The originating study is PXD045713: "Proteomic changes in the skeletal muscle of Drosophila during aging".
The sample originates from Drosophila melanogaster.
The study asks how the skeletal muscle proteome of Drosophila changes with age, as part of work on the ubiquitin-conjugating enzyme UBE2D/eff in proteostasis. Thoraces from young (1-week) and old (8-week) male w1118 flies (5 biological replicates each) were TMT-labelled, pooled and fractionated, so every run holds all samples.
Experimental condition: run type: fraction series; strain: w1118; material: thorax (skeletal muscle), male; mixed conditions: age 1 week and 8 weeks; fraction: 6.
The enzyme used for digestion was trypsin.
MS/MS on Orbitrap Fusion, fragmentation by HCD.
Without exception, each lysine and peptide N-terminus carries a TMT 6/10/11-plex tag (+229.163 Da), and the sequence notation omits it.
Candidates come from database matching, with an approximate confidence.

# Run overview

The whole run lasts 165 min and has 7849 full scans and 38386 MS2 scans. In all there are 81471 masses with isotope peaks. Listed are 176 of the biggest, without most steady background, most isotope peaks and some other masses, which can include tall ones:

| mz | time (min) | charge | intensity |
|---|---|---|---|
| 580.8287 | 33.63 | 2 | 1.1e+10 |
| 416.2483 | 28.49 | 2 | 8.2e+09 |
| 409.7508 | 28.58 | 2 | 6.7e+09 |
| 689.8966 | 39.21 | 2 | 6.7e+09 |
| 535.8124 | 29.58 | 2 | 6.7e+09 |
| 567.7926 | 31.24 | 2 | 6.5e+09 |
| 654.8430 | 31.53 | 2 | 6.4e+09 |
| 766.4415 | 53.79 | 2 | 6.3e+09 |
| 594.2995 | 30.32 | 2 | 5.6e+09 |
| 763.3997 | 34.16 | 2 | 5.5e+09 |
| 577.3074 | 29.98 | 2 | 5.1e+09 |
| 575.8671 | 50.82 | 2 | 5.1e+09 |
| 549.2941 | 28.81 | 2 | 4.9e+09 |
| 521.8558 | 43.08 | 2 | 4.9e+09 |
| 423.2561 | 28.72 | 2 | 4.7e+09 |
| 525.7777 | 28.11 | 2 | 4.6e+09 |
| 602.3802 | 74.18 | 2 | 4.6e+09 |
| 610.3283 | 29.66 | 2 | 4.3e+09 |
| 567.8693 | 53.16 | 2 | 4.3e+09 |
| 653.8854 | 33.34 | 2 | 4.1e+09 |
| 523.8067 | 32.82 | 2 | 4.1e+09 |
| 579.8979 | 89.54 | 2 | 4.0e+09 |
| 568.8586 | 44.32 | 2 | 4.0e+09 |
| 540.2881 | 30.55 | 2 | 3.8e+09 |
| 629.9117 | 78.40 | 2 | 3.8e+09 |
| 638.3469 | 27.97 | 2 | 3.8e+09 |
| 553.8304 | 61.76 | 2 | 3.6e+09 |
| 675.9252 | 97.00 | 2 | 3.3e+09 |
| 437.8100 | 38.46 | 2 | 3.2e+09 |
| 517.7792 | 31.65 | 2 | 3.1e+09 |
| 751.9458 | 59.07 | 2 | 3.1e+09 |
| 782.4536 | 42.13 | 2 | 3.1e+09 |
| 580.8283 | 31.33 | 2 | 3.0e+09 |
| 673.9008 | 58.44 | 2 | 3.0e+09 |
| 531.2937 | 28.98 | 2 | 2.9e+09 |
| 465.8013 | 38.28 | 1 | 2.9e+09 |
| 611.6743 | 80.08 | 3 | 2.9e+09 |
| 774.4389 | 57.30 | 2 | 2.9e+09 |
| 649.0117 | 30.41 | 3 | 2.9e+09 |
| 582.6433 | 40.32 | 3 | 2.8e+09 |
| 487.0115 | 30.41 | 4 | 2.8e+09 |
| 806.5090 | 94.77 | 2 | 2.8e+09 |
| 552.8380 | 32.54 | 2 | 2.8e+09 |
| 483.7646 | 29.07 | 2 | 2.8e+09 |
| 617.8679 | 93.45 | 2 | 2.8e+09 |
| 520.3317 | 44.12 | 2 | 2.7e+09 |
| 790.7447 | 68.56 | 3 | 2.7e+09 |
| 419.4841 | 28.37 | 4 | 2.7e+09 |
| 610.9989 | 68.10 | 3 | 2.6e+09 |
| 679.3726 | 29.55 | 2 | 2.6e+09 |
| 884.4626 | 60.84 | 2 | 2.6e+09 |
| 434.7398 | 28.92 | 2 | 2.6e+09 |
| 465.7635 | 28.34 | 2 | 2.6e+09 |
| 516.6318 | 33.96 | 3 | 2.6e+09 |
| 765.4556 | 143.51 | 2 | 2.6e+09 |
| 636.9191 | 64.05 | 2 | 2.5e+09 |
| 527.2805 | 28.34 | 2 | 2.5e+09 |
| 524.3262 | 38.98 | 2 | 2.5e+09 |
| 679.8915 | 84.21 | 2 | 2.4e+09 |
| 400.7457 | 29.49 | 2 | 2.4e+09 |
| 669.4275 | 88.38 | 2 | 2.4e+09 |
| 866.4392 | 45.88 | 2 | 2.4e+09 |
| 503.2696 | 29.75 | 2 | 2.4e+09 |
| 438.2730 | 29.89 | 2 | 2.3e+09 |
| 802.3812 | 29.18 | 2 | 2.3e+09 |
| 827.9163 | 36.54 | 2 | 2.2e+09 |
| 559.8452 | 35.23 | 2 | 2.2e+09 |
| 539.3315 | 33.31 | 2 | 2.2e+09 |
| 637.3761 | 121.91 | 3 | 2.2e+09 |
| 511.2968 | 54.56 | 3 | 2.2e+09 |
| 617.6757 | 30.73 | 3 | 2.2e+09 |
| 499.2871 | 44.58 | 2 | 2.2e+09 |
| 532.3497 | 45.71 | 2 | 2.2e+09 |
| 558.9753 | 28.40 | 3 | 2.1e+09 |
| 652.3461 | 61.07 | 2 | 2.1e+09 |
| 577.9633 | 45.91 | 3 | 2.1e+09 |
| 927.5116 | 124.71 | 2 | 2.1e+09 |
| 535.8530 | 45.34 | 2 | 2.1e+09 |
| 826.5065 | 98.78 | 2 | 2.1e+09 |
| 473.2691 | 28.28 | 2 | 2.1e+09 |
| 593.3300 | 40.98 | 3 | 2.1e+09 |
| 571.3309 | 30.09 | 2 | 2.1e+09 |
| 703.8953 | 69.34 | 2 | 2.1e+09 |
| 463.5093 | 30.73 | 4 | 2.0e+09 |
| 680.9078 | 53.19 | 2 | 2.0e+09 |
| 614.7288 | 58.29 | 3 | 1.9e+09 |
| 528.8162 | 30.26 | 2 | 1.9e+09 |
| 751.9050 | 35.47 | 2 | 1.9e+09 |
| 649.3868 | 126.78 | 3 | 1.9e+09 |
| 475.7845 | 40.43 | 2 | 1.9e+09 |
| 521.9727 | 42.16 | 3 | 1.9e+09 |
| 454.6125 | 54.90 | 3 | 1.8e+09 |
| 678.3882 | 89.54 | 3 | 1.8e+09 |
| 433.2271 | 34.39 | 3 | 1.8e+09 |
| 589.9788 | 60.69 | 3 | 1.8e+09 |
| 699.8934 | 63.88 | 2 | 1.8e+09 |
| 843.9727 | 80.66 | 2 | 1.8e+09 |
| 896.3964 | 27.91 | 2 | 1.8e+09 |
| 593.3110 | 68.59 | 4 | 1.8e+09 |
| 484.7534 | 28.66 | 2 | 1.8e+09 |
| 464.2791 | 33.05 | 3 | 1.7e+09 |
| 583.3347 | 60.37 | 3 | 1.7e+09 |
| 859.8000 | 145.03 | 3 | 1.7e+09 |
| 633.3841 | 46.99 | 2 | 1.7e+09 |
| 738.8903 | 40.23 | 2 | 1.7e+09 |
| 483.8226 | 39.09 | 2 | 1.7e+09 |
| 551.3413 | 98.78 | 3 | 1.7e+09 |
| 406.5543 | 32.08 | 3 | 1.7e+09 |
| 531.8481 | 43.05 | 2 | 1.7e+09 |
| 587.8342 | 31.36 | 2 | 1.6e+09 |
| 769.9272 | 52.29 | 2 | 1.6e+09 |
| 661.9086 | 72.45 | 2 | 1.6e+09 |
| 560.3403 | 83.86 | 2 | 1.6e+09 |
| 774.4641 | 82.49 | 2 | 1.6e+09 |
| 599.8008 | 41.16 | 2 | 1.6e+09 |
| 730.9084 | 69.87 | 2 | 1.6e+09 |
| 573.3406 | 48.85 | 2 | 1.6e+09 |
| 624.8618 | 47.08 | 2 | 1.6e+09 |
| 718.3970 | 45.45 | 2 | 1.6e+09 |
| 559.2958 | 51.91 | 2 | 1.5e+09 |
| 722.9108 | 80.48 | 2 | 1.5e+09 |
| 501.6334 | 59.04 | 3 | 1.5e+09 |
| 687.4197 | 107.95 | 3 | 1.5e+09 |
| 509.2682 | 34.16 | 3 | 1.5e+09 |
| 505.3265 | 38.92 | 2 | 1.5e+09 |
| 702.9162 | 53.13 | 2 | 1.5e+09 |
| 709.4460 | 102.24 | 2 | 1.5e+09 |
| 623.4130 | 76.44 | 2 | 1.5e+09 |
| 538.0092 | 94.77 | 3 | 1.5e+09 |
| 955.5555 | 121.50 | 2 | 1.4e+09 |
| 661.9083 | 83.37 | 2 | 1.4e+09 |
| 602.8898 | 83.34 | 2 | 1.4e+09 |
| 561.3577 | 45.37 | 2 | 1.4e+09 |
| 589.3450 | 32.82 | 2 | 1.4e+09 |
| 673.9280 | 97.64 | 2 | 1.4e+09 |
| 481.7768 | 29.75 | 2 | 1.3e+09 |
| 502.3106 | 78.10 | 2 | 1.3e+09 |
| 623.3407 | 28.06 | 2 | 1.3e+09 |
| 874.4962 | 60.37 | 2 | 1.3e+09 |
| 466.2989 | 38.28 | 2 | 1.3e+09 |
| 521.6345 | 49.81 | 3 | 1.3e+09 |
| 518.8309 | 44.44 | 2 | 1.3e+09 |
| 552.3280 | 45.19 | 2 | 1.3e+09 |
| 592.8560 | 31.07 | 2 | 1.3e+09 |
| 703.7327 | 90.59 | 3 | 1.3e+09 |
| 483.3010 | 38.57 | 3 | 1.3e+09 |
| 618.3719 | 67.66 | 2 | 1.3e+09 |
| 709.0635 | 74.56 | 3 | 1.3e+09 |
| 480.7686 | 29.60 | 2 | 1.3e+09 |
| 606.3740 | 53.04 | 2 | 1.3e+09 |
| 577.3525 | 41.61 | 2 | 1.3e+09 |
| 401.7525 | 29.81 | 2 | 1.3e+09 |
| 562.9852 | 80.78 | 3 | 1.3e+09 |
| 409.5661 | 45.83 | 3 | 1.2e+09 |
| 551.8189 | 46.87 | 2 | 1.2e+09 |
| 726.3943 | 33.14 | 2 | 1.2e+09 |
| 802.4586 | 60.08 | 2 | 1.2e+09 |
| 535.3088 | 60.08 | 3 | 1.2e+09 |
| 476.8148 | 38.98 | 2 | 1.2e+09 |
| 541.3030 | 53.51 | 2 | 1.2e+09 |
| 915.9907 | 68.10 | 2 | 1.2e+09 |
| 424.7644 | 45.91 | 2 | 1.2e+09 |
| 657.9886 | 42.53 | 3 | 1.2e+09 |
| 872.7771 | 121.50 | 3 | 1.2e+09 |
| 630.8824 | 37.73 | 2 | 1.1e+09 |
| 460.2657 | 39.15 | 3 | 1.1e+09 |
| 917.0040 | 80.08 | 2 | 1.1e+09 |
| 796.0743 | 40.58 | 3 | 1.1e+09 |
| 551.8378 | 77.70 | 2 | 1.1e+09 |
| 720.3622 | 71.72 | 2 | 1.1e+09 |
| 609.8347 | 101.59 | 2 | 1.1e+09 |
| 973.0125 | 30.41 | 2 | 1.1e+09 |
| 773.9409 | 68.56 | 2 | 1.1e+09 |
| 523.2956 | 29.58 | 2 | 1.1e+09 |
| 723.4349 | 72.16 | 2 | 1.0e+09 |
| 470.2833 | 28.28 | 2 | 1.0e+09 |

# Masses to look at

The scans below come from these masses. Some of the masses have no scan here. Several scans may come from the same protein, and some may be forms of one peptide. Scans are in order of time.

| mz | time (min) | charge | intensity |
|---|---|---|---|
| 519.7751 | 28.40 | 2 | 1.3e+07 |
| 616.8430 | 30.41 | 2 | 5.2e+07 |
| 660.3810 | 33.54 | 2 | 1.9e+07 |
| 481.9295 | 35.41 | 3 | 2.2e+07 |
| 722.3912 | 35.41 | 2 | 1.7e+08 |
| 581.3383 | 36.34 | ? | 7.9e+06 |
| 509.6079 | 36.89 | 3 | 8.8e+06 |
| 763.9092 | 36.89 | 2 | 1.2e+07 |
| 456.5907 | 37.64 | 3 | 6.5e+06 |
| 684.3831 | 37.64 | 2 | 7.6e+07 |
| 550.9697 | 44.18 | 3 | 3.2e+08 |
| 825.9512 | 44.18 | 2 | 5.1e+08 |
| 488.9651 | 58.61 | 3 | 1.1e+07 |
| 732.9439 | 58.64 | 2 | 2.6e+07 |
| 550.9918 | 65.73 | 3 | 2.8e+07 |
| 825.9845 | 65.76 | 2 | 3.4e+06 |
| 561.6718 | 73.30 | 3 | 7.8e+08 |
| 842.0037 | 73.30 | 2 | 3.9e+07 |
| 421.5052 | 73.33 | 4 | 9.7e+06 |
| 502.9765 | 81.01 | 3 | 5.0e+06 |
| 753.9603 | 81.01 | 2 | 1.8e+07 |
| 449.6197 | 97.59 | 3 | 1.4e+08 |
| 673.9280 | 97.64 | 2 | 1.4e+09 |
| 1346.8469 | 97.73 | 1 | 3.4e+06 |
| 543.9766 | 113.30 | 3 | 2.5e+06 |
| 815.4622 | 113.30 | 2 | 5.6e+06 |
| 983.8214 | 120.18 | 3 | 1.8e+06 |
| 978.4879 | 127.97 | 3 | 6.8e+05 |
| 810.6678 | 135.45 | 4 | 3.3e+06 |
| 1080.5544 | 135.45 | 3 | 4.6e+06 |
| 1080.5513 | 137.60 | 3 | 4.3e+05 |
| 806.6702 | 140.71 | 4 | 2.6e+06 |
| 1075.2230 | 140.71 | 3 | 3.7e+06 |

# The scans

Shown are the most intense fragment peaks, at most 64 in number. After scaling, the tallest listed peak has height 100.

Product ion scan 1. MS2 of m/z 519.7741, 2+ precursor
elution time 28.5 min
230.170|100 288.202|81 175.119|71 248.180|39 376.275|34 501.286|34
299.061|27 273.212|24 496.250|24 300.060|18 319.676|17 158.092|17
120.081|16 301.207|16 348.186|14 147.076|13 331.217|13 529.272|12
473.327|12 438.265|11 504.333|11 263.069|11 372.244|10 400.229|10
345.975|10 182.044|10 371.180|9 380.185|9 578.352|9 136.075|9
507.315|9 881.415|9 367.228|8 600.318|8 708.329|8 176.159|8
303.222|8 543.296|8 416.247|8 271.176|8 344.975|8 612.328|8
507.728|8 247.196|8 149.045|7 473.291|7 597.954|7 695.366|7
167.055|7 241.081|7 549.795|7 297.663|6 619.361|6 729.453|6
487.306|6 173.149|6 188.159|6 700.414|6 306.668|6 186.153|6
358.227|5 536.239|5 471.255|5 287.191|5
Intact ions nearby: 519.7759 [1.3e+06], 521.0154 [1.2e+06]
Interpreted peaks:
175.12,y1 +R
496.25,y4 +GYT
708.33,y6 +PD
331.22,b1 +T
543.30,b3 +PD
600.32,b4 +G
158.09,y1-NH3
303.22,a1
136.08,imm. Y
230.17,cleaved tag
Assignment: TPDGYTR
Conf.: fair
Alternative assignments: none found
Protein: Scribble, isoform N (scrib, A0A0B4K6I1), if the peptide is right

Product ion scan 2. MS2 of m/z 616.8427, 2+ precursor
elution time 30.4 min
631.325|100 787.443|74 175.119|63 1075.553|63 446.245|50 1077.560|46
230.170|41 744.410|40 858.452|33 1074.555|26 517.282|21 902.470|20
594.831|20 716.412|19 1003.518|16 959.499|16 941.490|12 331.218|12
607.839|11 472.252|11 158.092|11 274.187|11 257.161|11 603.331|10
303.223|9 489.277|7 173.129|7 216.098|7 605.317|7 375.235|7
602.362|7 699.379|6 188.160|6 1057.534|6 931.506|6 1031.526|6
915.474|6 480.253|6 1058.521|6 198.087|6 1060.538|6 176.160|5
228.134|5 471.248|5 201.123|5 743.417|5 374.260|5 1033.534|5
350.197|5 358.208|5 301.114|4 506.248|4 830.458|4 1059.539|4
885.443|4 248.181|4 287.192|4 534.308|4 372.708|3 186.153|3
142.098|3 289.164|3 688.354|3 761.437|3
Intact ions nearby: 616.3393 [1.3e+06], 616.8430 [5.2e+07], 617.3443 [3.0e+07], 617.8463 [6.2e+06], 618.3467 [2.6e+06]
Interpreted peaks:
175.12,y1 +R
274.19,y2 +V
375.24,y3 +T
489.28,y4 +N
602.36,y5 +I
716.41,y6 +N
787.44,y7 +A
902.47,y8 +D
331.22,b1 +T
446.25,b2 +D
517.28,b3 +A
631.33,b4 +N
744.41,b5 +I
858.45,b6 +N
959.50,b7 +T
158.09,y1-NH3
257.16,y2-NH3
358.21,y3-NH3
472.25,y4-NH3
699.38,y6-NH3
350.20,y6-NH3 2+
885.44,y8-NH3
941.49,b7-H2O
303.22,a1
603.33,a4
830.46,a6
931.51,a7
607.84,p-H2O 2+
173.13,internal TV-CO
198.09,internal NT-H2O
201.12,internal TV
216.10,internal NT
228.13,internal NI
301.11,internal DAN
230.17,cleaved tag
Assignment: TDANINTVR
Conf.: firm
Alternative assignments: none found
Protein: Signal peptidase complex subunit 3 (Spase22-23, Q9VCA9)

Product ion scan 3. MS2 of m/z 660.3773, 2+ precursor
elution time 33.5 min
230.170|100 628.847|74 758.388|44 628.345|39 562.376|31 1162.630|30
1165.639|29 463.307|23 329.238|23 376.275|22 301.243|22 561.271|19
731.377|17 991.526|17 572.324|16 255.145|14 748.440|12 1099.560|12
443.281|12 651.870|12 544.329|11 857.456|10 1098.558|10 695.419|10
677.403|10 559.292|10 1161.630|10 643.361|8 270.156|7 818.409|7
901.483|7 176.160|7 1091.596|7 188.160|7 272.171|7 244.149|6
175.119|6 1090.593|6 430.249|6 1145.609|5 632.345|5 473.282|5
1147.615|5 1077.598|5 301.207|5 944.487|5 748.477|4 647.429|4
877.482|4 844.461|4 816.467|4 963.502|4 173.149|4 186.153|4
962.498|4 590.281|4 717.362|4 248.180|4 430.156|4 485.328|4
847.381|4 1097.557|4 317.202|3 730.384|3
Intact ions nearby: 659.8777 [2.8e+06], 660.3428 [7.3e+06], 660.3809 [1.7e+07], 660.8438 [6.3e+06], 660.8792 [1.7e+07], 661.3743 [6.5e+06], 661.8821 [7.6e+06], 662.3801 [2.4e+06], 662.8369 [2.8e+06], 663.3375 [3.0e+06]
Interpreted peaks:
376.28,y1 +K
463.31,y2 +S
562.38,y3 +V
677.40,y4 +D
748.44,y5 +A
877.48,y6 +E
991.53,y7 +N
329.24,b1 +V
443.28,b2 +N
572.32,b3 +E
643.36,b4 +A
758.39,b5 +D
857.46,b6 +V
944.49,b7 +S
301.24,a1
544.33,a3
651.87,p-NH3 2+
430.16,internal NEAD
230.17,cleaved tag
Assignment: VNEADVSK
Conf.: good
Alternative assignments: none found
Protein: Scribble, isoform N (scrib, A0A0B4K6I1)
Probably mixed in: MNDAADQLGR (2+, m/z 660.33): y1 175.12, y4 473.28, b3 590.28, y7 730.38, b6 847.38

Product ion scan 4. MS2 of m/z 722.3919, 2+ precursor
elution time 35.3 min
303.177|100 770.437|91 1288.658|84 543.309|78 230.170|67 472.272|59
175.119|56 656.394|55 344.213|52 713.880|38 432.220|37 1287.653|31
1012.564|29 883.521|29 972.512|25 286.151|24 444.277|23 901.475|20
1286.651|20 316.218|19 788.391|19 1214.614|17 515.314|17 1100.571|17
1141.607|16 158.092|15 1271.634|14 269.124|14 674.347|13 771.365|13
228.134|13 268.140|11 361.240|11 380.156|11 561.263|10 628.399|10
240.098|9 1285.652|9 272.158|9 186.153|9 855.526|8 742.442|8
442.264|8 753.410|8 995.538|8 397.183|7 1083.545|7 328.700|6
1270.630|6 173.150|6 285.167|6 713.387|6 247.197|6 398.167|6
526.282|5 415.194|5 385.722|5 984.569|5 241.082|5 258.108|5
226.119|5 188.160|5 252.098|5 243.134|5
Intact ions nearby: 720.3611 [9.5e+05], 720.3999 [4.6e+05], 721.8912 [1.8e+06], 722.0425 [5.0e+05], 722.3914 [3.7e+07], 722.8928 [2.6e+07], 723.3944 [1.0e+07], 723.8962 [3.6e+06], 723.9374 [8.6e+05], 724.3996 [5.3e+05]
Interpreted peaks:
175.12,y1 +R
303.18,y2 +Q
432.22,y3 +E
561.26,y4 +E
674.35,y5 +L
788.39,y6 +N
901.48,y7 +L
972.51,y8 +A
1100.57,y9 +Q
344.21,b1 +N
472.27,b2 +Q
543.31,b3 +A
656.39,b4 +L
770.44,b5 +N
883.52,b6 +L
1012.56,b7 +E
1141.61,b8 +E
158.09,y1-NH3
285.17,y2-H2O
286.15,y2-NH3
415.19,y3-NH3
771.37,y6-NH3
1083.55,y9-NH3
526.28,b3-NH3
753.41,b5-NH3
995.54,b7-NH3
316.22,a1
444.28,a2
515.31,a3
628.40,a4
742.44,a5
855.53,a6
984.57,a7
713.39,p-H2O 2+
713.88,p-NH3 2+
228.13,internal LN
240.10,internal EQ-H2O
243.13,internal LE
258.11,internal EQ
230.17,cleaved tag
Assignment: NQALNLEEQR
Conf.: firm
Alternative assignments: none found
Protein: tyrosinase (Q27598)

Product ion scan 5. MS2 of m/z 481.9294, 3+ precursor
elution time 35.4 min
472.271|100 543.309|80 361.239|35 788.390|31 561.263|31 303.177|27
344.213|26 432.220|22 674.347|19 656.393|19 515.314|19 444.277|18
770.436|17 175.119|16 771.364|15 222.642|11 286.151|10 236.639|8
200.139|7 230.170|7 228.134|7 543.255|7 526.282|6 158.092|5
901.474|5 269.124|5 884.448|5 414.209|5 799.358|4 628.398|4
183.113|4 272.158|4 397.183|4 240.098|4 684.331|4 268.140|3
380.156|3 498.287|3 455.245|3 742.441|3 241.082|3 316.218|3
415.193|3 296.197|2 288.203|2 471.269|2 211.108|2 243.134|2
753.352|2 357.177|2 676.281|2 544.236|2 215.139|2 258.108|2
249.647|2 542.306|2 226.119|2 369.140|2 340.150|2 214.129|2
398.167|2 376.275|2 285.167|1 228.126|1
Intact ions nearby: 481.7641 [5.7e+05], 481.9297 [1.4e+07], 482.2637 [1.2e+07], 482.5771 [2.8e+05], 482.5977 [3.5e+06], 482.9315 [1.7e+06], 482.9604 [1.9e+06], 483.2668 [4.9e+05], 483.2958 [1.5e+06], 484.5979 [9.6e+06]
Same neutral mass as scan 4, at another charge and at about the same time. The peaks in common include scan 4's b5, y1, y2, y3, y4, y5, y6 and y7.
Interpreted peaks:
175.12,y1 +R
303.18,y2 +Q
432.22,y3 +E
561.26,y4 +E
674.35,y5 +L
788.39,y6 +N
901.47,y7 +L
344.21,b1 +N
472.27,b2 +Q
543.31,b3 +A
656.39,b4 +L
770.44,b5 +N
158.09,y1-NH3
285.17,y2-H2O
286.15,y2-NH3
414.21,y3-H2O
415.19,y3-NH3
543.26,y4-H2O
544.24,y4-NH3
771.36,y6-NH3
884.45,y7-NH3
455.25,b2-NH3
526.28,b3-NH3
316.22,a1
444.28,a2
515.31,a3
628.40,a4
742.44,a5
200.14,internal LN-CO
215.14,internal LE-CO
228.13,internal LN
240.10,internal EQ-H2O
243.13,internal LE
258.11,internal EQ
357.18,internal NLE
230.17,cleaved tag
Assignment: NQALNLEEQR
Conf.: firm
Alternative assignments: none found
Protein: tyrosinase (Q27598)

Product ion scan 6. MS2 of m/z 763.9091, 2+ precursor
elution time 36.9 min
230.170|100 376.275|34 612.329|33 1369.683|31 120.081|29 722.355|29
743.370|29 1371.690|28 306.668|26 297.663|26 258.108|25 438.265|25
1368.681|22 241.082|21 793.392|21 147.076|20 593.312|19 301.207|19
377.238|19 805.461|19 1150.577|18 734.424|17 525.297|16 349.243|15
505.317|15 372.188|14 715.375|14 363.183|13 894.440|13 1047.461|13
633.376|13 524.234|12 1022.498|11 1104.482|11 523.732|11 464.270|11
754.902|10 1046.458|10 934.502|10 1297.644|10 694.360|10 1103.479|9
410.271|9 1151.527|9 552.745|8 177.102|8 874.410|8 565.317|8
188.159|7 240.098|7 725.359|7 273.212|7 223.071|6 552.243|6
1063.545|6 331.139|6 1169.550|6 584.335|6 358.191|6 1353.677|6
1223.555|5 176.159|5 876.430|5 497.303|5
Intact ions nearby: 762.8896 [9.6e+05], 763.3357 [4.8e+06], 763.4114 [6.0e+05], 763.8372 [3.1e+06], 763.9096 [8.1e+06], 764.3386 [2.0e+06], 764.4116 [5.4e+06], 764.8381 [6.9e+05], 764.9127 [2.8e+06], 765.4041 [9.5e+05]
Interpreted peaks:
376.28,y1 +K
505.32,y2 +E
633.38,y3 +Q
734.42,y4 +T
805.46,y5 +A
934.50,y6 +E
1063.55,y7 +E
1150.58,y8 +S
377.24,b1 +F
464.27,b2 +S
593.31,b3 +E
722.36,b4 +E
793.39,b5 +A
894.44,b6 +T
1022.50,b7 +Q
876.43,b6-H2O
349.24,a1
565.32,a3
694.36,a4
754.90,p-H2O 2+
120.08,imm. F
230.17,cleaved tag
Assignment: FSEEATQEK
Conf.: firm
Alternative assignments: none found
Protein: Scribble, isoform N (scrib, A0A0B4K6I1)

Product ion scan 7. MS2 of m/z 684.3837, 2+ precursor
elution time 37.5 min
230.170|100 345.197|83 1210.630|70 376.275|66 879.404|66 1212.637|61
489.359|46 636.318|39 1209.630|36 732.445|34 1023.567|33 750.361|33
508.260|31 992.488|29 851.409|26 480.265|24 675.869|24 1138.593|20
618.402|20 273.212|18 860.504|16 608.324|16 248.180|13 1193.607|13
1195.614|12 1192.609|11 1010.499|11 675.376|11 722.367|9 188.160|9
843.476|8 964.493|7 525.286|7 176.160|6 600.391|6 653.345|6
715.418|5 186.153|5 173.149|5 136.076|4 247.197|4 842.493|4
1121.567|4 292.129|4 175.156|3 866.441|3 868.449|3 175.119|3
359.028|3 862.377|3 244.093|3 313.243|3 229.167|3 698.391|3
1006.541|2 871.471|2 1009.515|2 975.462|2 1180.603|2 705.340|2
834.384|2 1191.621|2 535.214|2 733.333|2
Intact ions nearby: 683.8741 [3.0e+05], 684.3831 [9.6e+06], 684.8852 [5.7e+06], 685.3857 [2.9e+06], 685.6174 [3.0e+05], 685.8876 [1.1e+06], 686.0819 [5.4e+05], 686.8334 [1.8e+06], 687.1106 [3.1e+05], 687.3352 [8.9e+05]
Interpreted peaks:
376.28,y1 +K
489.36,y2 +L
618.40,y3 +E
732.45,y4 +N
860.50,y5 +Q
1023.57,y6 +Y
345.20,b1 +D
508.26,b2 +Y
636.32,b3 +Q
750.36,b4 +N
879.40,b5 +E
992.49,b6 +L
600.39,y3-H2O
715.42,y4-NH3
842.49,y5-H2O
843.48,y5-NH3
1006.54,y6-NH3
733.33,b4-NH3
862.38,b5-NH3
975.46,b6-NH3
480.27,a2
608.32,a3
722.37,a4
851.41,a5
964.49,a6
675.38,p-H2O 2+
675.87,p-NH3 2+
244.09,internal NE
292.13,internal YQ
535.21,internal YQNE
136.08,imm. Y
230.17,cleaved tag
Assignment: DYQNELK
Conf.: firm
Alternative assignments: none found
Protein: mannose-6-phosphate isomerase (Mpi, Q9VH77)

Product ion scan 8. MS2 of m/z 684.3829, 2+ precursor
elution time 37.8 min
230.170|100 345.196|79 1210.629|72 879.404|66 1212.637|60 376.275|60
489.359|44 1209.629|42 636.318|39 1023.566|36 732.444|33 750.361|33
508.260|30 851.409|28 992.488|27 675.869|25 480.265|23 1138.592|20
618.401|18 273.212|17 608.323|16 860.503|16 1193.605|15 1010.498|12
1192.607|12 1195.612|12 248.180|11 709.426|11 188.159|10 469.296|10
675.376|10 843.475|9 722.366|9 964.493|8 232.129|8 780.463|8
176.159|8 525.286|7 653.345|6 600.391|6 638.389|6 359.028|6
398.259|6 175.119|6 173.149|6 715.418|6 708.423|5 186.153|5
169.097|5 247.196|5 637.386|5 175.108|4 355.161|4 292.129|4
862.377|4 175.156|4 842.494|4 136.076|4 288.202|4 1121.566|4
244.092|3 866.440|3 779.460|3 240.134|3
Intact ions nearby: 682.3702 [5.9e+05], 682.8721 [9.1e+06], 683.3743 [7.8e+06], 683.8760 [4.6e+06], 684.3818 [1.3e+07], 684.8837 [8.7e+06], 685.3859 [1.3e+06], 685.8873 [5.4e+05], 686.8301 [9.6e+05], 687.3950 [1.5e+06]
The same precursor as scan 7 and at about the same time. The peaks in common include that scan's b5, b6, y1, y2, y3, y4, y5 and y6.
Interpreted peaks:
376.28,y1 +K
489.36,y2 +L
618.40,y3 +E
732.44,y4 +N
860.50,y5 +Q
1023.57,y6 +Y
345.20,b1 +D
508.26,b2 +Y
636.32,b3 +Q
750.36,b4 +N
879.40,b5 +E
992.49,b6 +L
600.39,y3-H2O
715.42,y4-NH3
842.49,y5-H2O
843.48,y5-NH3
862.38,b5-NH3
480.27,a2
608.32,a3
722.37,a4
851.41,a5
964.49,a6
675.38,p-H2O 2+
675.87,p-NH3 2+
244.09,internal NE
292.13,internal YQ
136.08,imm. Y
230.17,cleaved tag
Assignment: DYQNELK
Conf.: firm
Alternative assignments: none found
Protein: mannose-6-phosphate isomerase (Mpi, Q9VH77)

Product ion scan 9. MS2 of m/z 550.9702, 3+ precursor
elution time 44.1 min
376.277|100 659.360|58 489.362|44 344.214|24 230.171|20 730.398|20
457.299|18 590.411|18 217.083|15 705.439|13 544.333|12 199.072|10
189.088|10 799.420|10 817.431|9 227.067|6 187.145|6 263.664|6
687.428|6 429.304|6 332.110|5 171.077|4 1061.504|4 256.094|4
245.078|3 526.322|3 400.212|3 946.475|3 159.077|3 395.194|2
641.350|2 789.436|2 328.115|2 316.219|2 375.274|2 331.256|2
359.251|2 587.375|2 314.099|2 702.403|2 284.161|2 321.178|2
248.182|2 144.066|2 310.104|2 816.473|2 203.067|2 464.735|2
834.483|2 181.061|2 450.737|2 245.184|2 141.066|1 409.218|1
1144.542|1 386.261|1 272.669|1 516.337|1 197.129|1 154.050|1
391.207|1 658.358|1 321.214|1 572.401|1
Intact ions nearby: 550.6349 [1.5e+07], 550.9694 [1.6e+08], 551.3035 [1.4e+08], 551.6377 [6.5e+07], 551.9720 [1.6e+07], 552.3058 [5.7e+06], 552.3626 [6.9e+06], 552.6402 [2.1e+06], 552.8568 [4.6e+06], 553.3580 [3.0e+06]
Interpreted peaks:
376.28,y1 +K
489.36,y2 +L
245.18,y2 2+
590.41,y3 +T
705.44,y4 +D
834.48,y5 +E
344.21,b1 +N
457.30,b2 +L
544.33,b3 +S
659.36,b4 +D
730.40,b5 +A
817.43,b6 +S
946.48,b7 +E
1061.50,b8 +D
359.25,y1-NH3
572.40,y3-H2O
687.43,y4-H2O
816.47,y5-H2O
526.32,b3-H2O
641.35,b4-H2O
799.42,b6-H2O
1144.54,b9-H2O
316.22,a1
429.30,a2
516.34,a3
702.40,a5
789.44,a6
141.07,internal AS-H2O
159.08,internal AS
189.09,internal SE-CO
199.07,internal SE-H2O
203.07,internal SD
217.08,internal SE
227.07,internal ED-H2O
245.08,internal ED
314.10,internal SED-H2O
332.11,internal SED
230.17,cleaved tag
Assignment: NLSDASEDTLK
Conf.: firm
Alternative assignments: none found
Protein: a variant or close relative of Troponin I (wupA, P36188)

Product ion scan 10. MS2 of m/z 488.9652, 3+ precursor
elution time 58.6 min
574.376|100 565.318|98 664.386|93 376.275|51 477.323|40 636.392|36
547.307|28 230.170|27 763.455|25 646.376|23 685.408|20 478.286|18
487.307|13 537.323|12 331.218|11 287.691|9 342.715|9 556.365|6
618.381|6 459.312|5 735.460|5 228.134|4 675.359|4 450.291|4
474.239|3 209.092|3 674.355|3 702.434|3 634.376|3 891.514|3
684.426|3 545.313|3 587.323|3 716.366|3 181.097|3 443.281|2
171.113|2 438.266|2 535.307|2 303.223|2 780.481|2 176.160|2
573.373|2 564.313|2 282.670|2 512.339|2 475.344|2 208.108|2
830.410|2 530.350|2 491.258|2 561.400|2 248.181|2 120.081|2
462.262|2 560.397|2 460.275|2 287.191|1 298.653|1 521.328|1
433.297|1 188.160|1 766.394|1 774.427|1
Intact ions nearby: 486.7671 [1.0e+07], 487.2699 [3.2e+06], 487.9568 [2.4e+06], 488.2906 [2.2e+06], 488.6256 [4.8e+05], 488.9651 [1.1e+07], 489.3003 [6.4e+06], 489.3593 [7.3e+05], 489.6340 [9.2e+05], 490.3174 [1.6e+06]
Interpreted peaks:
376.28,y1 +K
477.32,y2 +T
574.38,y3 +P
287.69,y3 2+
702.43,y4 +Q
331.22,b1 +T
478.29,b2 +F
565.32,b3 +S
664.39,b4 +V
763.46,b5 +V
891.51,b6 +Q
459.31,y2-H2O
556.37,y3-H2O
684.43,y4-H2O
685.41,y4-NH3
342.72,y4-H2O 2+
460.28,b2-H2O
547.31,b3-H2O
646.38,b4-H2O
303.22,a1
450.29,a2
537.32,a3
636.39,a4
735.46,a5
228.13,internal VQ
120.08,imm. F
230.17,cleaved tag
Assignment: TFSVVQPTK
Conf.: firm
Alternative assignments: none found
Protein: Transforming acidic coiled-coil protein, isoform K (tacc, A0A0B4JD97)

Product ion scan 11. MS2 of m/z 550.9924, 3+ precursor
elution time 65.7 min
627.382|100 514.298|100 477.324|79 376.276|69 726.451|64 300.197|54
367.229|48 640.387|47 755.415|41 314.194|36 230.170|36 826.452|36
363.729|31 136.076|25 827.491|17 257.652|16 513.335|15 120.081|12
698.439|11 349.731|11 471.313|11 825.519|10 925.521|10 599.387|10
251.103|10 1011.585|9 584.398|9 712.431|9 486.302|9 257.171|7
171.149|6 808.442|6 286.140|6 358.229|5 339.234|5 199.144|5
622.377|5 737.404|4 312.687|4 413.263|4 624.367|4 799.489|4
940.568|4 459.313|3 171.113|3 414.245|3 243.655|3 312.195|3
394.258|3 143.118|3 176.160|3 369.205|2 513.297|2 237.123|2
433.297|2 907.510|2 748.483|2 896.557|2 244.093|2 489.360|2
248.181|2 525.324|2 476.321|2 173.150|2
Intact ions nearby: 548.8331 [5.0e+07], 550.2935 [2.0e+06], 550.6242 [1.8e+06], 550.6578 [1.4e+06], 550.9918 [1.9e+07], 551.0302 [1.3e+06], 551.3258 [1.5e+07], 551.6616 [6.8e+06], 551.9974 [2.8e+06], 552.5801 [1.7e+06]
Interpreted peaks:
376.28,y1 +K
477.32,y2 +T
640.39,y3 +Y
755.42,y4 +D
826.45,y5 +A
925.52,y6 +V
367.23,b1 +H
514.30,b2 +F
257.65,b2 2+
627.38,b3 +I
314.19,b3 2+
726.45,b4 +V
363.73,b4 2+
825.52,b5 +V
413.26,b5 2+
896.56,b6 +A
1011.59,b7 +D
459.31,y2-H2O
622.38,y3-H2O
737.40,y4-H2O
369.21,y4-H2O 2+
808.44,y5-H2O
907.51,y6-H2O
339.23,a1
486.30,a2
599.39,a3
143.12,internal VA-CO
171.11,internal VA
171.15,internal VV-CO
199.14,internal VV
286.14,internal VAD
120.08,imm. F
136.08,imm. Y
230.17,cleaved tag
Assignment: HFIVVADYTK
Conf.: firm
Alternative assignments: none found
Protein: ribose-5-phosphate isomerase (CG30410, A9UNB7)

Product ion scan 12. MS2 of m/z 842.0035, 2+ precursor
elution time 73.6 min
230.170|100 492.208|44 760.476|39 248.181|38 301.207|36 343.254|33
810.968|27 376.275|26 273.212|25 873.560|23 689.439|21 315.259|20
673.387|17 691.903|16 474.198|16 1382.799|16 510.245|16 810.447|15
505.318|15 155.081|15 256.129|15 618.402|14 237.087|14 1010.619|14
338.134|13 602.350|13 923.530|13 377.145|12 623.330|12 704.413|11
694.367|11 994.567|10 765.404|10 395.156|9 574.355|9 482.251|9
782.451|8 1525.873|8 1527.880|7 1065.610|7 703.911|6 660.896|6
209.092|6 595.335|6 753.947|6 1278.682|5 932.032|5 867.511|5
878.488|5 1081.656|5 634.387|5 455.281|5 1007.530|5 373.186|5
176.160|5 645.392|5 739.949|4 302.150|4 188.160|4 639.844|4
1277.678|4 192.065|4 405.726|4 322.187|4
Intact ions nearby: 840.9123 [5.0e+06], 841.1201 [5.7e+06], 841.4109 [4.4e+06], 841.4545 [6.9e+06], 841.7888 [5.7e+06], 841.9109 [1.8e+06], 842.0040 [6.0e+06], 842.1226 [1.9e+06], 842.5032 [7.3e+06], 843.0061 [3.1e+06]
Interpreted peaks:
376.28,y1 +K
505.32,y2 +E
618.40,y3 +L
689.44,y4 +A
760.48,y5 +A
873.56,y6 +L
1010.62,y7 +H
1081.66,y8 +A
1382.80,y11 +PGF
691.90,y11 2+
301.21,b1 +A
455.28,b3 +PG
602.35,b4 +F
673.39,b5 +A
810.45,b6 +H
405.73,b6 2+
923.53,b7 +L
994.57,b8 +A
1065.61,b9 +A
273.21,a1
574.36,a4
645.39,a5
782.45,a6
302.15,internal PGF
322.19,internal AHL
373.19,internal PGFA
510.25,internal PGFAH
623.33,internal PGFAHL
230.17,cleaved tag
Assignment: APGFAHLAALEK
Conf.: firm
Alternative assignments: none found
Protein: Complex I-49kD (ND-49, Q9V4E0)

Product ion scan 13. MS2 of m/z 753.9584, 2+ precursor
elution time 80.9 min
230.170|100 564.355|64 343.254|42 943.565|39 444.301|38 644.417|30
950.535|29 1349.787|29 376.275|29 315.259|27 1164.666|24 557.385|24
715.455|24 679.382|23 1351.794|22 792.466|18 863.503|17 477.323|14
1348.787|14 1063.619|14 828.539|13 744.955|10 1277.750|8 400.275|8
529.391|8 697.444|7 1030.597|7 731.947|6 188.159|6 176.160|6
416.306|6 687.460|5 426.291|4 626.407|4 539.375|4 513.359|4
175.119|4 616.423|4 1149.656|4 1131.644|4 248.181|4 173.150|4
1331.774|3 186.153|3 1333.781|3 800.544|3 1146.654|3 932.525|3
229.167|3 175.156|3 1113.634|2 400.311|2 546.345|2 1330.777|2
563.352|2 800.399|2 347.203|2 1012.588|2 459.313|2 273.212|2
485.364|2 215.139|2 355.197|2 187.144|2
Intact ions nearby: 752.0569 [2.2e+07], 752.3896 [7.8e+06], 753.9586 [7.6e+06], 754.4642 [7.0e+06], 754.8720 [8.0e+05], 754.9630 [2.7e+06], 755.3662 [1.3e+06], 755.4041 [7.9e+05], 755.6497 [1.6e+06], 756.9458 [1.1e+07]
Interpreted peaks:
376.28,y1 +K
477.32,y2 +T
564.36,y3 +S
679.38,y4 +D
792.47,y5 +L
863.50,y6 +A
950.54,y7 +S
1063.62,y8 +L
1164.67,y9 +T
343.25,b1 +L
444.30,b2 +T
557.39,b3 +L
644.42,b4 +S
715.46,b5 +A
828.54,b6 +L
943.57,b7 +D
1030.60,b8 +S
1131.64,b9 +T
459.31,y2-H2O
546.35,y3-H2O
932.53,y7-H2O
1146.65,y9-H2O
426.29,b2-H2O
539.38,b3-H2O
626.41,b4-H2O
697.44,b5-H2O
1012.59,b8-H2O
1113.63,b9-H2O
315.26,a1
416.31,a2
529.39,a3
616.42,a4
687.46,a5
800.54,a6
744.96,p-H2O 2+
187.14,internal TL-CO
215.14,internal TL
230.17,cleaved tag
Assignment: LTLSALDSTK
Conf.: firm
Alternative assignments: none found
Protein: Transforming acidic coiled-coil protein, isoform K (tacc, A0A0B4JD97)

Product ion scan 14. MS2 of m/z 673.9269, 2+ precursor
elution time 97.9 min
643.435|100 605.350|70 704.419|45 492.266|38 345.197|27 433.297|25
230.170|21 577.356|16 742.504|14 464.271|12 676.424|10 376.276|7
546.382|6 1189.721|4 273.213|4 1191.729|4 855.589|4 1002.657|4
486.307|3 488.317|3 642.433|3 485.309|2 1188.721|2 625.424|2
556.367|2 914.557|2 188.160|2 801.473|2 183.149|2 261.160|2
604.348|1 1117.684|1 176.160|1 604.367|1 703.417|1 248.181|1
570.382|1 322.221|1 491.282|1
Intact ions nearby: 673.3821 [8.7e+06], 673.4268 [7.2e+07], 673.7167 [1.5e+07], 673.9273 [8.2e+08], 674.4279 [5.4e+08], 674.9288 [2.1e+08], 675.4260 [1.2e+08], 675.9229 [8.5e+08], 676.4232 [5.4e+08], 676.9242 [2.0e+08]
Interpreted peaks:
376.28,y1 +K
433.30,y2 +G
546.38,y3 +I
643.44,y4 +P
322.22,y4 2+
742.50,y5 +V
855.59,y6 +L
1002.66,y7 +F
345.20,b1 +D
492.27,b2 +F
605.35,b3 +L
704.42,b4 +V
801.47,b5 +P
914.56,b6 +I
625.42,y4-H2O
464.27,a2
577.36,a3
676.42,a4
261.16,internal FL
230.17,cleaved tag
Assignment: DFLVPIGK
Conf.: firm
Alternative assignments: none found
Protein: Pyruvate dehydrogenase E1 component subunit beta, mitochondrial (Pdhb, Q7K5K3)

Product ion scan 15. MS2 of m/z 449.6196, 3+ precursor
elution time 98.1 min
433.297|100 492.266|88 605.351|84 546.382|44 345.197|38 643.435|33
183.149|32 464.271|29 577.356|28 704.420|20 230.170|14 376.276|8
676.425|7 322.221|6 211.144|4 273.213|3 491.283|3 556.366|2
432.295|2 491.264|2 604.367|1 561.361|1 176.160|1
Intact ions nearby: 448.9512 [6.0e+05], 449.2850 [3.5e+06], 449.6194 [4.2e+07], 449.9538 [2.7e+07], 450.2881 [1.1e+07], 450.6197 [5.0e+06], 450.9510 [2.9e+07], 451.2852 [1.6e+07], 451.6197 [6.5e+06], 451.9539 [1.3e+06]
Same neutral mass as scan 14, at another charge and at about the same time. Recurring here: that scan's b2, b3, b4, y1, y2, y3, y4 and y4 2+.
Interpreted peaks:
376.28,y1 +K
433.30,y2 +G
546.38,y3 +I
643.44,y4 +P
322.22,y4 2+
345.20,b1 +D
492.27,b2 +F
605.35,b3 +L
704.42,b4 +V
464.27,a2
577.36,a3
676.43,a4
183.15,internal PI-CO
211.14,internal PI
230.17,cleaved tag
Assignment: DFLVPIGK
Conf.: firm
Alternative assignments: none found
Protein: Pyruvate dehydrogenase E1 component subunit beta, mitochondrial (Pdhb, Q7K5K3)

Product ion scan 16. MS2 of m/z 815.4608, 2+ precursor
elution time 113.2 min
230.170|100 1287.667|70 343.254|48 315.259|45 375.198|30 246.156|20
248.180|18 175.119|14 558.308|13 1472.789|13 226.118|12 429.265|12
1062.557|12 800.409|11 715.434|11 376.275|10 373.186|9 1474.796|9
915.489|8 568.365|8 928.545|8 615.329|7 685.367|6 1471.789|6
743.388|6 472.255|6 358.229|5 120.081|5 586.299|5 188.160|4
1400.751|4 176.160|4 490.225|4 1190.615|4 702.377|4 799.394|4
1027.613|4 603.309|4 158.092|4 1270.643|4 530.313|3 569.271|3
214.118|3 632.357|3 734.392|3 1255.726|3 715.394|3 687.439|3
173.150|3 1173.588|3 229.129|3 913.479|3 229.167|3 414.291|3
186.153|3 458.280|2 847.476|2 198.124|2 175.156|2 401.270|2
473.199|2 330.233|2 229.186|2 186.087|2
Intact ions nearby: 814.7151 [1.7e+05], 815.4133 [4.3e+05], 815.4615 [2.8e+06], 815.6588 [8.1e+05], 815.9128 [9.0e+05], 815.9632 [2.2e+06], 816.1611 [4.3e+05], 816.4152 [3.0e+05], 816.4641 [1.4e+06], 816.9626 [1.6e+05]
Interpreted peaks:
175.12,y1 +R
246.16,y2 +A
375.20,y3 +E
490.23,y4 +D
603.31,y5 +L
702.38,y6 +V
915.49,y8 +VN
1062.56,y9 +F
1190.62,y10 +Q
1287.67,y11 +P
343.25,b1 +L
568.37,b3 +PQ
715.43,b4 +F
928.55,b6 +VN
1027.61,b7 +V
1255.73,b9 +LD
158.09,y1-NH3
229.13,y2-NH3
473.20,y4-NH3
799.39,y7-NH3
1173.59,y10-NH3
1270.64,y11-NH3
315.26,a1
687.44,a4
198.12,internal PQ-CO
214.12,internal VN
226.12,internal PQ
373.19,internal PQF
472.26,internal PQFV
586.30,internal PQFVN
685.37,internal PQFVNV
120.08,imm. F
230.17,cleaved tag
Assignment: LPQFVNVLDEAR
Conf.: firm
Alternative assignments: none found
Protein: RE36666p (Dmel\CG1092, Q9VMZ9)

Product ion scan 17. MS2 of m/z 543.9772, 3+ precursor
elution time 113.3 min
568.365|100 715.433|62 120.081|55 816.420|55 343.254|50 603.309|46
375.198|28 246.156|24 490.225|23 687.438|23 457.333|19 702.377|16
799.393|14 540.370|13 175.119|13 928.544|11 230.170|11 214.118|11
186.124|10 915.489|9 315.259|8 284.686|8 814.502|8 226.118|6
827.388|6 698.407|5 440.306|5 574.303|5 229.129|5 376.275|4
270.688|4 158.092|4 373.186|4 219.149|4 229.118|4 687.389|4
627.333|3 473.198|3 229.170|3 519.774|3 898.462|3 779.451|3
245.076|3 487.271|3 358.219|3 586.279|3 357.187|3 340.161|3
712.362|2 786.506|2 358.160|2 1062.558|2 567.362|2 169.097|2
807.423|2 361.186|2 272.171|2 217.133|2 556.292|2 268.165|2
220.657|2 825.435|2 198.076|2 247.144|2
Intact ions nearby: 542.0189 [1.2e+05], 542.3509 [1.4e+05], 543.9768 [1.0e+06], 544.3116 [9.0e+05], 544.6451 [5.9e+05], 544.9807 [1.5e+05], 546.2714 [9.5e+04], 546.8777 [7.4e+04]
Same neutral mass as scan 16, at another charge and at about the same time. Shared peaks include that scan's y1, y2, y3, y4, y5, y6, y8 and y9.
Interpreted peaks:
175.12,y1 +R
246.16,y2 +A
375.20,y3 +E
490.23,y4 +D
603.31,y5 +L
702.38,y6 +V
816.42,y7 +N
915.49,y8 +V
1062.56,y9 +F
343.25,b1 +L
440.31,b2 +P
568.37,b3 +Q
715.43,b4 +F
814.50,b5 +V
928.54,b6 +N
158.09,y1-NH3
229.13,y2-NH3
357.19,y3-H2O
473.20,y4-NH3
586.28,y5-NH3
799.39,y7-NH3
898.46,y8-NH3
698.41,b4-NH3
315.26,a1
540.37,a3
687.44,a4
786.51,a5
186.12,internal VN-CO
214.12,internal VN
219.15,internal FV-CO
226.12,internal PQ
229.12,internal LD
245.08,internal DE
247.14,internal FV
358.16,internal LDE
361.19,internal FVN
373.19,internal PQF
120.08,imm. F
230.17,cleaved tag
Assignment: LPQFVNVLDEAR
Conf.: firm
Alternative assignments: none found
Protein: RE36666p (Dmel\CG1092, Q9VMZ9)

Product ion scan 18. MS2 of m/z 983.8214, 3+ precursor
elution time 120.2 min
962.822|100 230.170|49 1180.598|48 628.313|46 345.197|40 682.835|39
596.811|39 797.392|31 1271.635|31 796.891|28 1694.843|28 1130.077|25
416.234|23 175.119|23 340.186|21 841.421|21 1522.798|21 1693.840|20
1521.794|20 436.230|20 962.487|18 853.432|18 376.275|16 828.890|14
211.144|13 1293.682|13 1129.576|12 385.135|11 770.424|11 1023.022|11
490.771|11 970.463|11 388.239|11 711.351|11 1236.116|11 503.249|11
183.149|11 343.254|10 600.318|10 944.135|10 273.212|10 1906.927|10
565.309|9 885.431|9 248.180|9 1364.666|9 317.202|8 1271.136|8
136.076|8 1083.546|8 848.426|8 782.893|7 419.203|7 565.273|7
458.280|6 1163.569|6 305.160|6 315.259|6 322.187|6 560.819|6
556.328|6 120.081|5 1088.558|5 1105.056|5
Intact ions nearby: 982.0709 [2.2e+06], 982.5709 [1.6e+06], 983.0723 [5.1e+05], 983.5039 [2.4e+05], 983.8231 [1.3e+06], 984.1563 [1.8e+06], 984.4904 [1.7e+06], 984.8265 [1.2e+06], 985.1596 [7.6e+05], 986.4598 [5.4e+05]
Interpreted peaks:
175.12,y1 +R
322.19,y2 +F
436.23,y3 +N
565.27,y4 +E
841.42,y6 +YI
970.46,y7 +E
1083.55,y8 +L
1180.60,y9 +P
1293.68,y10 +I
1521.79,y12 +VE
1693.84,y14 +GD
345.20,b1 +D
416.23,b2 +A
628.31,b4 +PD
828.89,b13 2+
885.43,b14 2+ +I
305.16,y2-NH3
419.20,y3-NH3
1163.57,y9-NH3
711.35,b5-CH4SO
1364.67,b11-CH4SO
317.20,a1
388.24,a2
600.32,a4
962.49,p-CH4SO 3+
340.19,internal EIP
385.14,internal PDGD
503.25,internal PLEY
120.08,imm. F
136.08,imm. Y
230.17,cleaved tag
1522.80,y12 iso1
1694.84,y14 iso1
Assignment: DAPDM(ox)IRPDGDVEIPLEYIENFR
Conf.: firm
Alternative assignments: none found
Protein: NAD-dependent protein deacylase Sirt4 (Sirt4, Q8IRR5)

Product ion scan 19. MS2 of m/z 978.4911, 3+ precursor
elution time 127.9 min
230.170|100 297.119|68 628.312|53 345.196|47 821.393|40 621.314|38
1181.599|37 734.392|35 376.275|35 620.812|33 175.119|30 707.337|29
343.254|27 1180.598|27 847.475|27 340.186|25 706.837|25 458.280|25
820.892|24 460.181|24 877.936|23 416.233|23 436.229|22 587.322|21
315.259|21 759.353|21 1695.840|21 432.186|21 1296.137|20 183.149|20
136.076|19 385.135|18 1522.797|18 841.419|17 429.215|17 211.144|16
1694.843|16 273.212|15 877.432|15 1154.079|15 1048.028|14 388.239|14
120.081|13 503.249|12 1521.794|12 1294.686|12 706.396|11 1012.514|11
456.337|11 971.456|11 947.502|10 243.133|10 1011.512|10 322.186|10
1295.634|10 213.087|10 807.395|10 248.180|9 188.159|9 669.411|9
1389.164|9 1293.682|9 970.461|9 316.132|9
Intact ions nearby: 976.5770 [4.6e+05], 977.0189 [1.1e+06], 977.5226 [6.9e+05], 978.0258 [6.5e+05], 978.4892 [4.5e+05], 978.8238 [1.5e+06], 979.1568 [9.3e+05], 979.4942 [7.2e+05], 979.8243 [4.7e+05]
Against scan 18, the neutral mass is about 15.99 Da lighter. Shared peaks include scan 18's y1, y2, y3, y6, y7, y9, y10 and y12. Shifted by that mass, divided by the ion's charge: that scan's b13 2+ to 820.89, b14 2+ to 877.43.
Interpreted peaks:
175.12,y1 +R
322.19,y2 +F
436.23,y3 +N
841.42,y6 +YIE
970.46,y7 +E
1180.60,y9 +PL
1293.68,y10 +I
1521.79,y12 +VE
345.20,b1 +D
416.23,b2 +A
628.31,b4 +PD
759.35,b5 +M
620.81,b9 2+
706.84,b11 2+ +GD
820.89,b13 2+ +VE
877.43,b14 2+ +I
1011.51,b7-NH3
388.24,a2
340.19,internal EIP
385.14,internal PDGD
503.25,internal PLEY
120.08,imm. F
136.08,imm. Y
230.17,cleaved tag
621.31,b9 2+ iso1
707.34,b11 2+ iso1
821.39,b13 2+ iso1
877.94,b14 2+ iso1
1012.51,b7-NH3 iso1
1181.60,y9 iso1
1294.69,y10 iso1
1522.80,y12 iso1
Assignment: DAPDMIRPDGDVEIPLEYIENFR
Conf.: firm
Alternative assignments: none found
Protein: NAD-dependent protein deacylase Sirt4 (Sirt4, Q8IRR5)

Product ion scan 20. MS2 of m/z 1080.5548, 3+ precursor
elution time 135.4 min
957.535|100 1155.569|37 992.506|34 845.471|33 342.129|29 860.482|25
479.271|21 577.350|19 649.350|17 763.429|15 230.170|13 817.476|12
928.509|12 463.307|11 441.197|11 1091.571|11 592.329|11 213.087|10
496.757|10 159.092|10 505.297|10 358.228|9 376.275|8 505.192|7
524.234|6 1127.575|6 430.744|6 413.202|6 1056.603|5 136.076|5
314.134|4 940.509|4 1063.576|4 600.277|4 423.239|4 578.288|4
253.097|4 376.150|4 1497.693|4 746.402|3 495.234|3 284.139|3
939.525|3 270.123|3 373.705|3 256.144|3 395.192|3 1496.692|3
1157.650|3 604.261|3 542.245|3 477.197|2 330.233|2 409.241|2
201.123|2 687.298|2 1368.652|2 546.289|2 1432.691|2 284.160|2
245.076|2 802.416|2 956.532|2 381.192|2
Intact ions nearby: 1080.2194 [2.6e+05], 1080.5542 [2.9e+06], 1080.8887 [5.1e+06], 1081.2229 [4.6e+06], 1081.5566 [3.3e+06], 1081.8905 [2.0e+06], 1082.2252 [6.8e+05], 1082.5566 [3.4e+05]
Interpreted peaks:
376.28,y1 +K
463.31,y2 +S
577.35,y3 +N
763.43,y4 +W
860.48,y5 +P
430.74,y5 2+
957.54,y6 +P
479.27,y6 2+
1056.60,y7 +V
1157.65,y8 +T
358.23,b1 +Q
505.30,b2 +F
592.33,b3 +S
649.35,b4 +G
746.40,b5 +P
845.47,b6 +V
992.51,b7 +M(ox)
1155.57,b8 +Y
1496.69,b11 +PDE
373.71,y4-NH3 2+
939.53,y6-H2O
940.51,y6-NH3
928.51,b7-CH4SO
1091.57,b8-CH4SO
1432.69,b11-CH4SO
330.23,a1
817.48,a6
1127.58,a8
201.12,internal VT
213.09,internal PD
245.08,internal DE
256.14,internal PW-CO
284.14,internal PW
342.13,internal PDE
376.15,internal YPD
381.19,internal PPW
441.20,internal PDEV
495.23,internal PPWN
505.19,internal YPDE
542.25,internal PDEVT
136.08,imm. Y
159.09,imm. W
230.17,cleaved tag
1497.69,b11 iso1
Assignment: QFSGPVM(ox)YPDEVTSLWTVPPWNSK
Conf.: firm
Alternative assignments: none found
Protein: Complex I-49kD (ND-49, Q9V4E0)

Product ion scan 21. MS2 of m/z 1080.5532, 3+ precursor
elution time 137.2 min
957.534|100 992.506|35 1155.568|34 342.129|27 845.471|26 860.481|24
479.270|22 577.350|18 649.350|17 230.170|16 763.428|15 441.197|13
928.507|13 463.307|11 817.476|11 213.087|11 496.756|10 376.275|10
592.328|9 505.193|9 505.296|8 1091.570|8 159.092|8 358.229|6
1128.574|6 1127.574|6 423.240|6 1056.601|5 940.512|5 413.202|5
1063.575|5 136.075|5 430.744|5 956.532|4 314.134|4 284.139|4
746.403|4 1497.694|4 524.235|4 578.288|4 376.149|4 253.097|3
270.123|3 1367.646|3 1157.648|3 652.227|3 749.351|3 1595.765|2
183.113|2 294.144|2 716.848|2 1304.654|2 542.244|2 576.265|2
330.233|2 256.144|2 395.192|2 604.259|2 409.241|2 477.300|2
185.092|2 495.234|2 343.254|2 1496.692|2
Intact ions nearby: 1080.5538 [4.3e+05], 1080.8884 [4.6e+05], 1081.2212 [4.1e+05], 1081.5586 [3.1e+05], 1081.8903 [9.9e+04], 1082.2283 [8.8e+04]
Same precursor as scan 20, but 2 min later. Recurring here: scan 20's y3, y4, y5, y5 2+, y6, y6 2+, y7 and y8.
Interpreted peaks:
376.28,y1 +K
463.31,y2 +S
577.35,y3 +N
763.43,y4 +W
860.48,y5 +P
430.74,y5 2+
957.53,y6 +P
479.27,y6 2+
1056.60,y7 +V
1157.65,y8 +T
358.23,b1 +Q
505.30,b2 +F
592.33,b3 +S
649.35,b4 +G
746.40,b5 +P
845.47,b6 +V
992.51,b7 +M(ox)
1155.57,b8 +Y
1367.65,b10 +PD
1496.69,b11 +E
1595.77,b12 +V
940.51,y6-NH3
928.51,b7-CH4SO
1091.57,b8-CH4SO
330.23,a1
477.30,a2
817.48,a6
1127.57,a8
185.09,internal PD-CO
213.09,internal PD
256.14,internal PW-CO
284.14,internal PW
342.13,internal PDE
376.15,internal YPD
441.20,internal PDEV
495.23,internal PPWN
505.19,internal YPDE
542.24,internal PDEVT
136.08,imm. Y
159.09,imm. W
230.17,cleaved tag
1128.57,a8 iso1
Assignment: QFSGPVM(ox)YPDEVTSLWTVPPWNSK
Conf.: firm
Alternative assignments: none found
Protein: Complex I-49kD (ND-49, Q9V4E0)

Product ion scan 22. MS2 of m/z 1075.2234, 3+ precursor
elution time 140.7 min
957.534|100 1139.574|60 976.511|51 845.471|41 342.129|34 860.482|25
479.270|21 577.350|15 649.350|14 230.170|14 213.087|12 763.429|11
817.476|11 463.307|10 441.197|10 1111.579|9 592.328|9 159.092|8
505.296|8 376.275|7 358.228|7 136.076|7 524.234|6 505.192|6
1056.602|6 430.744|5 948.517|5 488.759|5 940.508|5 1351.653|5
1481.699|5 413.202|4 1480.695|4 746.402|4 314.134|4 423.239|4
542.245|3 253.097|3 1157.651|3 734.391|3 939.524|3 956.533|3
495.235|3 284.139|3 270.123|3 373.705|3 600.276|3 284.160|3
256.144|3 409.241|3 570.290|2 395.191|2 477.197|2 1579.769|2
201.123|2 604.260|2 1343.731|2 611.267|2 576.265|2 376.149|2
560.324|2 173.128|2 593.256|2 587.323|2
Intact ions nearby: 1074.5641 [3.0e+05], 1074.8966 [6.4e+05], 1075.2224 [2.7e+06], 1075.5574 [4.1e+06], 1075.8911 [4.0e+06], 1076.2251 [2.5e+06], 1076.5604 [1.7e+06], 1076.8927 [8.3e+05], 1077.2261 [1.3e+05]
Against scan 21, the neutral mass is about 15.99 Da lighter. Shared peaks include that scan's y3, y4, y5, y5 2+, y6, y6 2+, y7 and y8. Shifted by that mass: scan 21's b7 to 976.51, b8 to 1139.57, b10 to 1351.65, b11 to 1480.70, b12 to 1579.77.
Interpreted peaks:
376.28,y1 +K
463.31,y2 +S
577.35,y3 +N
763.43,y4 +W
860.48,y5 +P
430.74,y5 2+
957.53,y6 +P
479.27,y6 2+
1056.60,y7 +V
1157.65,y8 +T
1343.73,y9 +W
358.23,b1 +Q
505.30,b2 +F
592.33,b3 +S
649.35,b4 +G
746.40,b5 +P
845.47,b6 +V
976.51,b7 +M
1139.57,b8 +Y
1351.65,b10 +PD
1480.70,b11 +E
1579.77,b12 +V
560.32,y3-NH3
373.71,y4-NH3 2+
939.52,y6-H2O
940.51,y6-NH3
817.48,a6
948.52,a7
1111.58,a8
173.13,internal VT-CO
201.12,internal VT
213.09,internal PD
256.14,internal PW-CO
284.14,internal PW
342.13,internal PDE
376.15,internal YPD
441.20,internal PDEV
495.24,internal PPWN
505.19,internal YPDE
542.25,internal PDEVT
136.08,imm. Y
159.09,imm. W
230.17,cleaved tag
1481.70,b11 iso1
Assignment: QFSGPVMYPDEVTSLWTVPPWNSK
Conf.: firm
Alternative assignments: none found
Protein: Complex I-49kD (ND-49, Q9V4E0)

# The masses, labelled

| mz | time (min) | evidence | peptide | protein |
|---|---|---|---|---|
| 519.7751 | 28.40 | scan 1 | TPDGYTR (uncertain) | scrib, if the peptide is right |
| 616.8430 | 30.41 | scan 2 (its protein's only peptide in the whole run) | TDANINTVR | Spase22-23 (rests on one peptide) |
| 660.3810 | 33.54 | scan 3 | VNEADVSK | scrib |
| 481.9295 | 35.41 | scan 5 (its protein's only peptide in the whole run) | NQALNLEEQR | tyrosinase (Q27598) (rests on one peptide) |
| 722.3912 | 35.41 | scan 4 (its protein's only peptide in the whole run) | NQALNLEEQR | tyrosinase (Q27598) (rests on one peptide) |
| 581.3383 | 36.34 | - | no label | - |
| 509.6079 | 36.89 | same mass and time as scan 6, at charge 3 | FSEEATQEK | scrib |
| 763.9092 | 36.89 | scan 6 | FSEEATQEK | scrib |
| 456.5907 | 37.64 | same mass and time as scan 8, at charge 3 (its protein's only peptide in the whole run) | DYQNELK | Mpi (rests on one peptide) |
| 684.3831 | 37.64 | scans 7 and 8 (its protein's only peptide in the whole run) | DYQNELK | Mpi (rests on one peptide) |
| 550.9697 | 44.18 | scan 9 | NLSDASEDTLK | a variant or close relative of wupA |
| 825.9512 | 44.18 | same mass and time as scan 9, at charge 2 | NLSDASEDTLK | a variant or close relative of wupA |
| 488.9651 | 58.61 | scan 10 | TFSVVQPTK | tacc |
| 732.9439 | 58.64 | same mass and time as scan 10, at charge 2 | TFSVVQPTK | tacc |
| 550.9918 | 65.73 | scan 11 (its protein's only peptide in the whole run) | HFIVVADYTK | ribose-5-phosphate isomerase (A9UNB7) (rests on one peptide) |
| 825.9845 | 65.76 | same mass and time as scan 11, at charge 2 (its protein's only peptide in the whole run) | HFIVVADYTK | ribose-5-phosphate isomerase (A9UNB7) (rests on one peptide) |
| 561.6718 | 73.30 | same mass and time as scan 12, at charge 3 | APGFAHLAALEK | ND-49 |
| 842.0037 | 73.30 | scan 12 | APGFAHLAALEK | ND-49 |
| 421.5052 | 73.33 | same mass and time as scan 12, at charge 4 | APGFAHLAALEK | ND-49 |
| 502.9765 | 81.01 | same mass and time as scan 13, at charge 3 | LTLSALDSTK | tacc |
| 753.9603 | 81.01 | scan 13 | LTLSALDSTK | tacc |
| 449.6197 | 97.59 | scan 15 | DFLVPIGK | Pdhb |
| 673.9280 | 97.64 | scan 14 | DFLVPIGK | Pdhb |
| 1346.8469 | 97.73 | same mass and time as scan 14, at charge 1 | DFLVPIGK | Pdhb |
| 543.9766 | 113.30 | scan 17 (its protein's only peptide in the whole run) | LPQFVNVLDEAR | RE36666p (Q9VMZ9) (rests on one peptide) |
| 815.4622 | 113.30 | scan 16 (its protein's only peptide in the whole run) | LPQFVNVLDEAR | RE36666p (Q9VMZ9) (rests on one peptide) |
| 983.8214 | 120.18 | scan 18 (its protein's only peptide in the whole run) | DAPDM(ox)IRPDGDVEIPLEYIENFR | Sirt4 (rests on one peptide) |
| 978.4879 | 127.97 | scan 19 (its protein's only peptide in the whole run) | DAPDMIRPDGDVEIPLEYIENFR | Sirt4 (rests on one peptide) |
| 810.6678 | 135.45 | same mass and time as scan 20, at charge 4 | QFSGPVM(ox)YPDEVTSLWTVPPWNSK | ND-49 |
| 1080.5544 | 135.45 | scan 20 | QFSGPVM(ox)YPDEVTSLWTVPPWNSK | ND-49 |
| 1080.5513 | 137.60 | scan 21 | QFSGPVM(ox)YPDEVTSLWTVPPWNSK | ND-49 |
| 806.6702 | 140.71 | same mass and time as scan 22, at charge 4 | QFSGPVMYPDEVTSLWTVPPWNSK | ND-49 |
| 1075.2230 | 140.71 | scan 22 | QFSGPVMYPDEVTSLWTVPPWNSK | ND-49 |

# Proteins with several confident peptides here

- Scans 3 and 6: 2 peptides of Scribble, isoform N (scrib, A0A0B4K6I1). These scans cover residues 475-483 and 1322-1329 of its 2554 residues. Scan 1 may belong here too.
- Scans 10 and 13: 2 peptides of Transforming acidic coiled-coil protein, isoform K (tacc, A0A0B4JD97). These scans cover residues 359-368 and 765-773 of its 1322 residues.
- Scans 12, 20, 21 and 22: 2 peptides of Complex I-49kD (ND-49, Q9V4E0). These scans cover residues 51-74 and 431-442 of its 468 residues.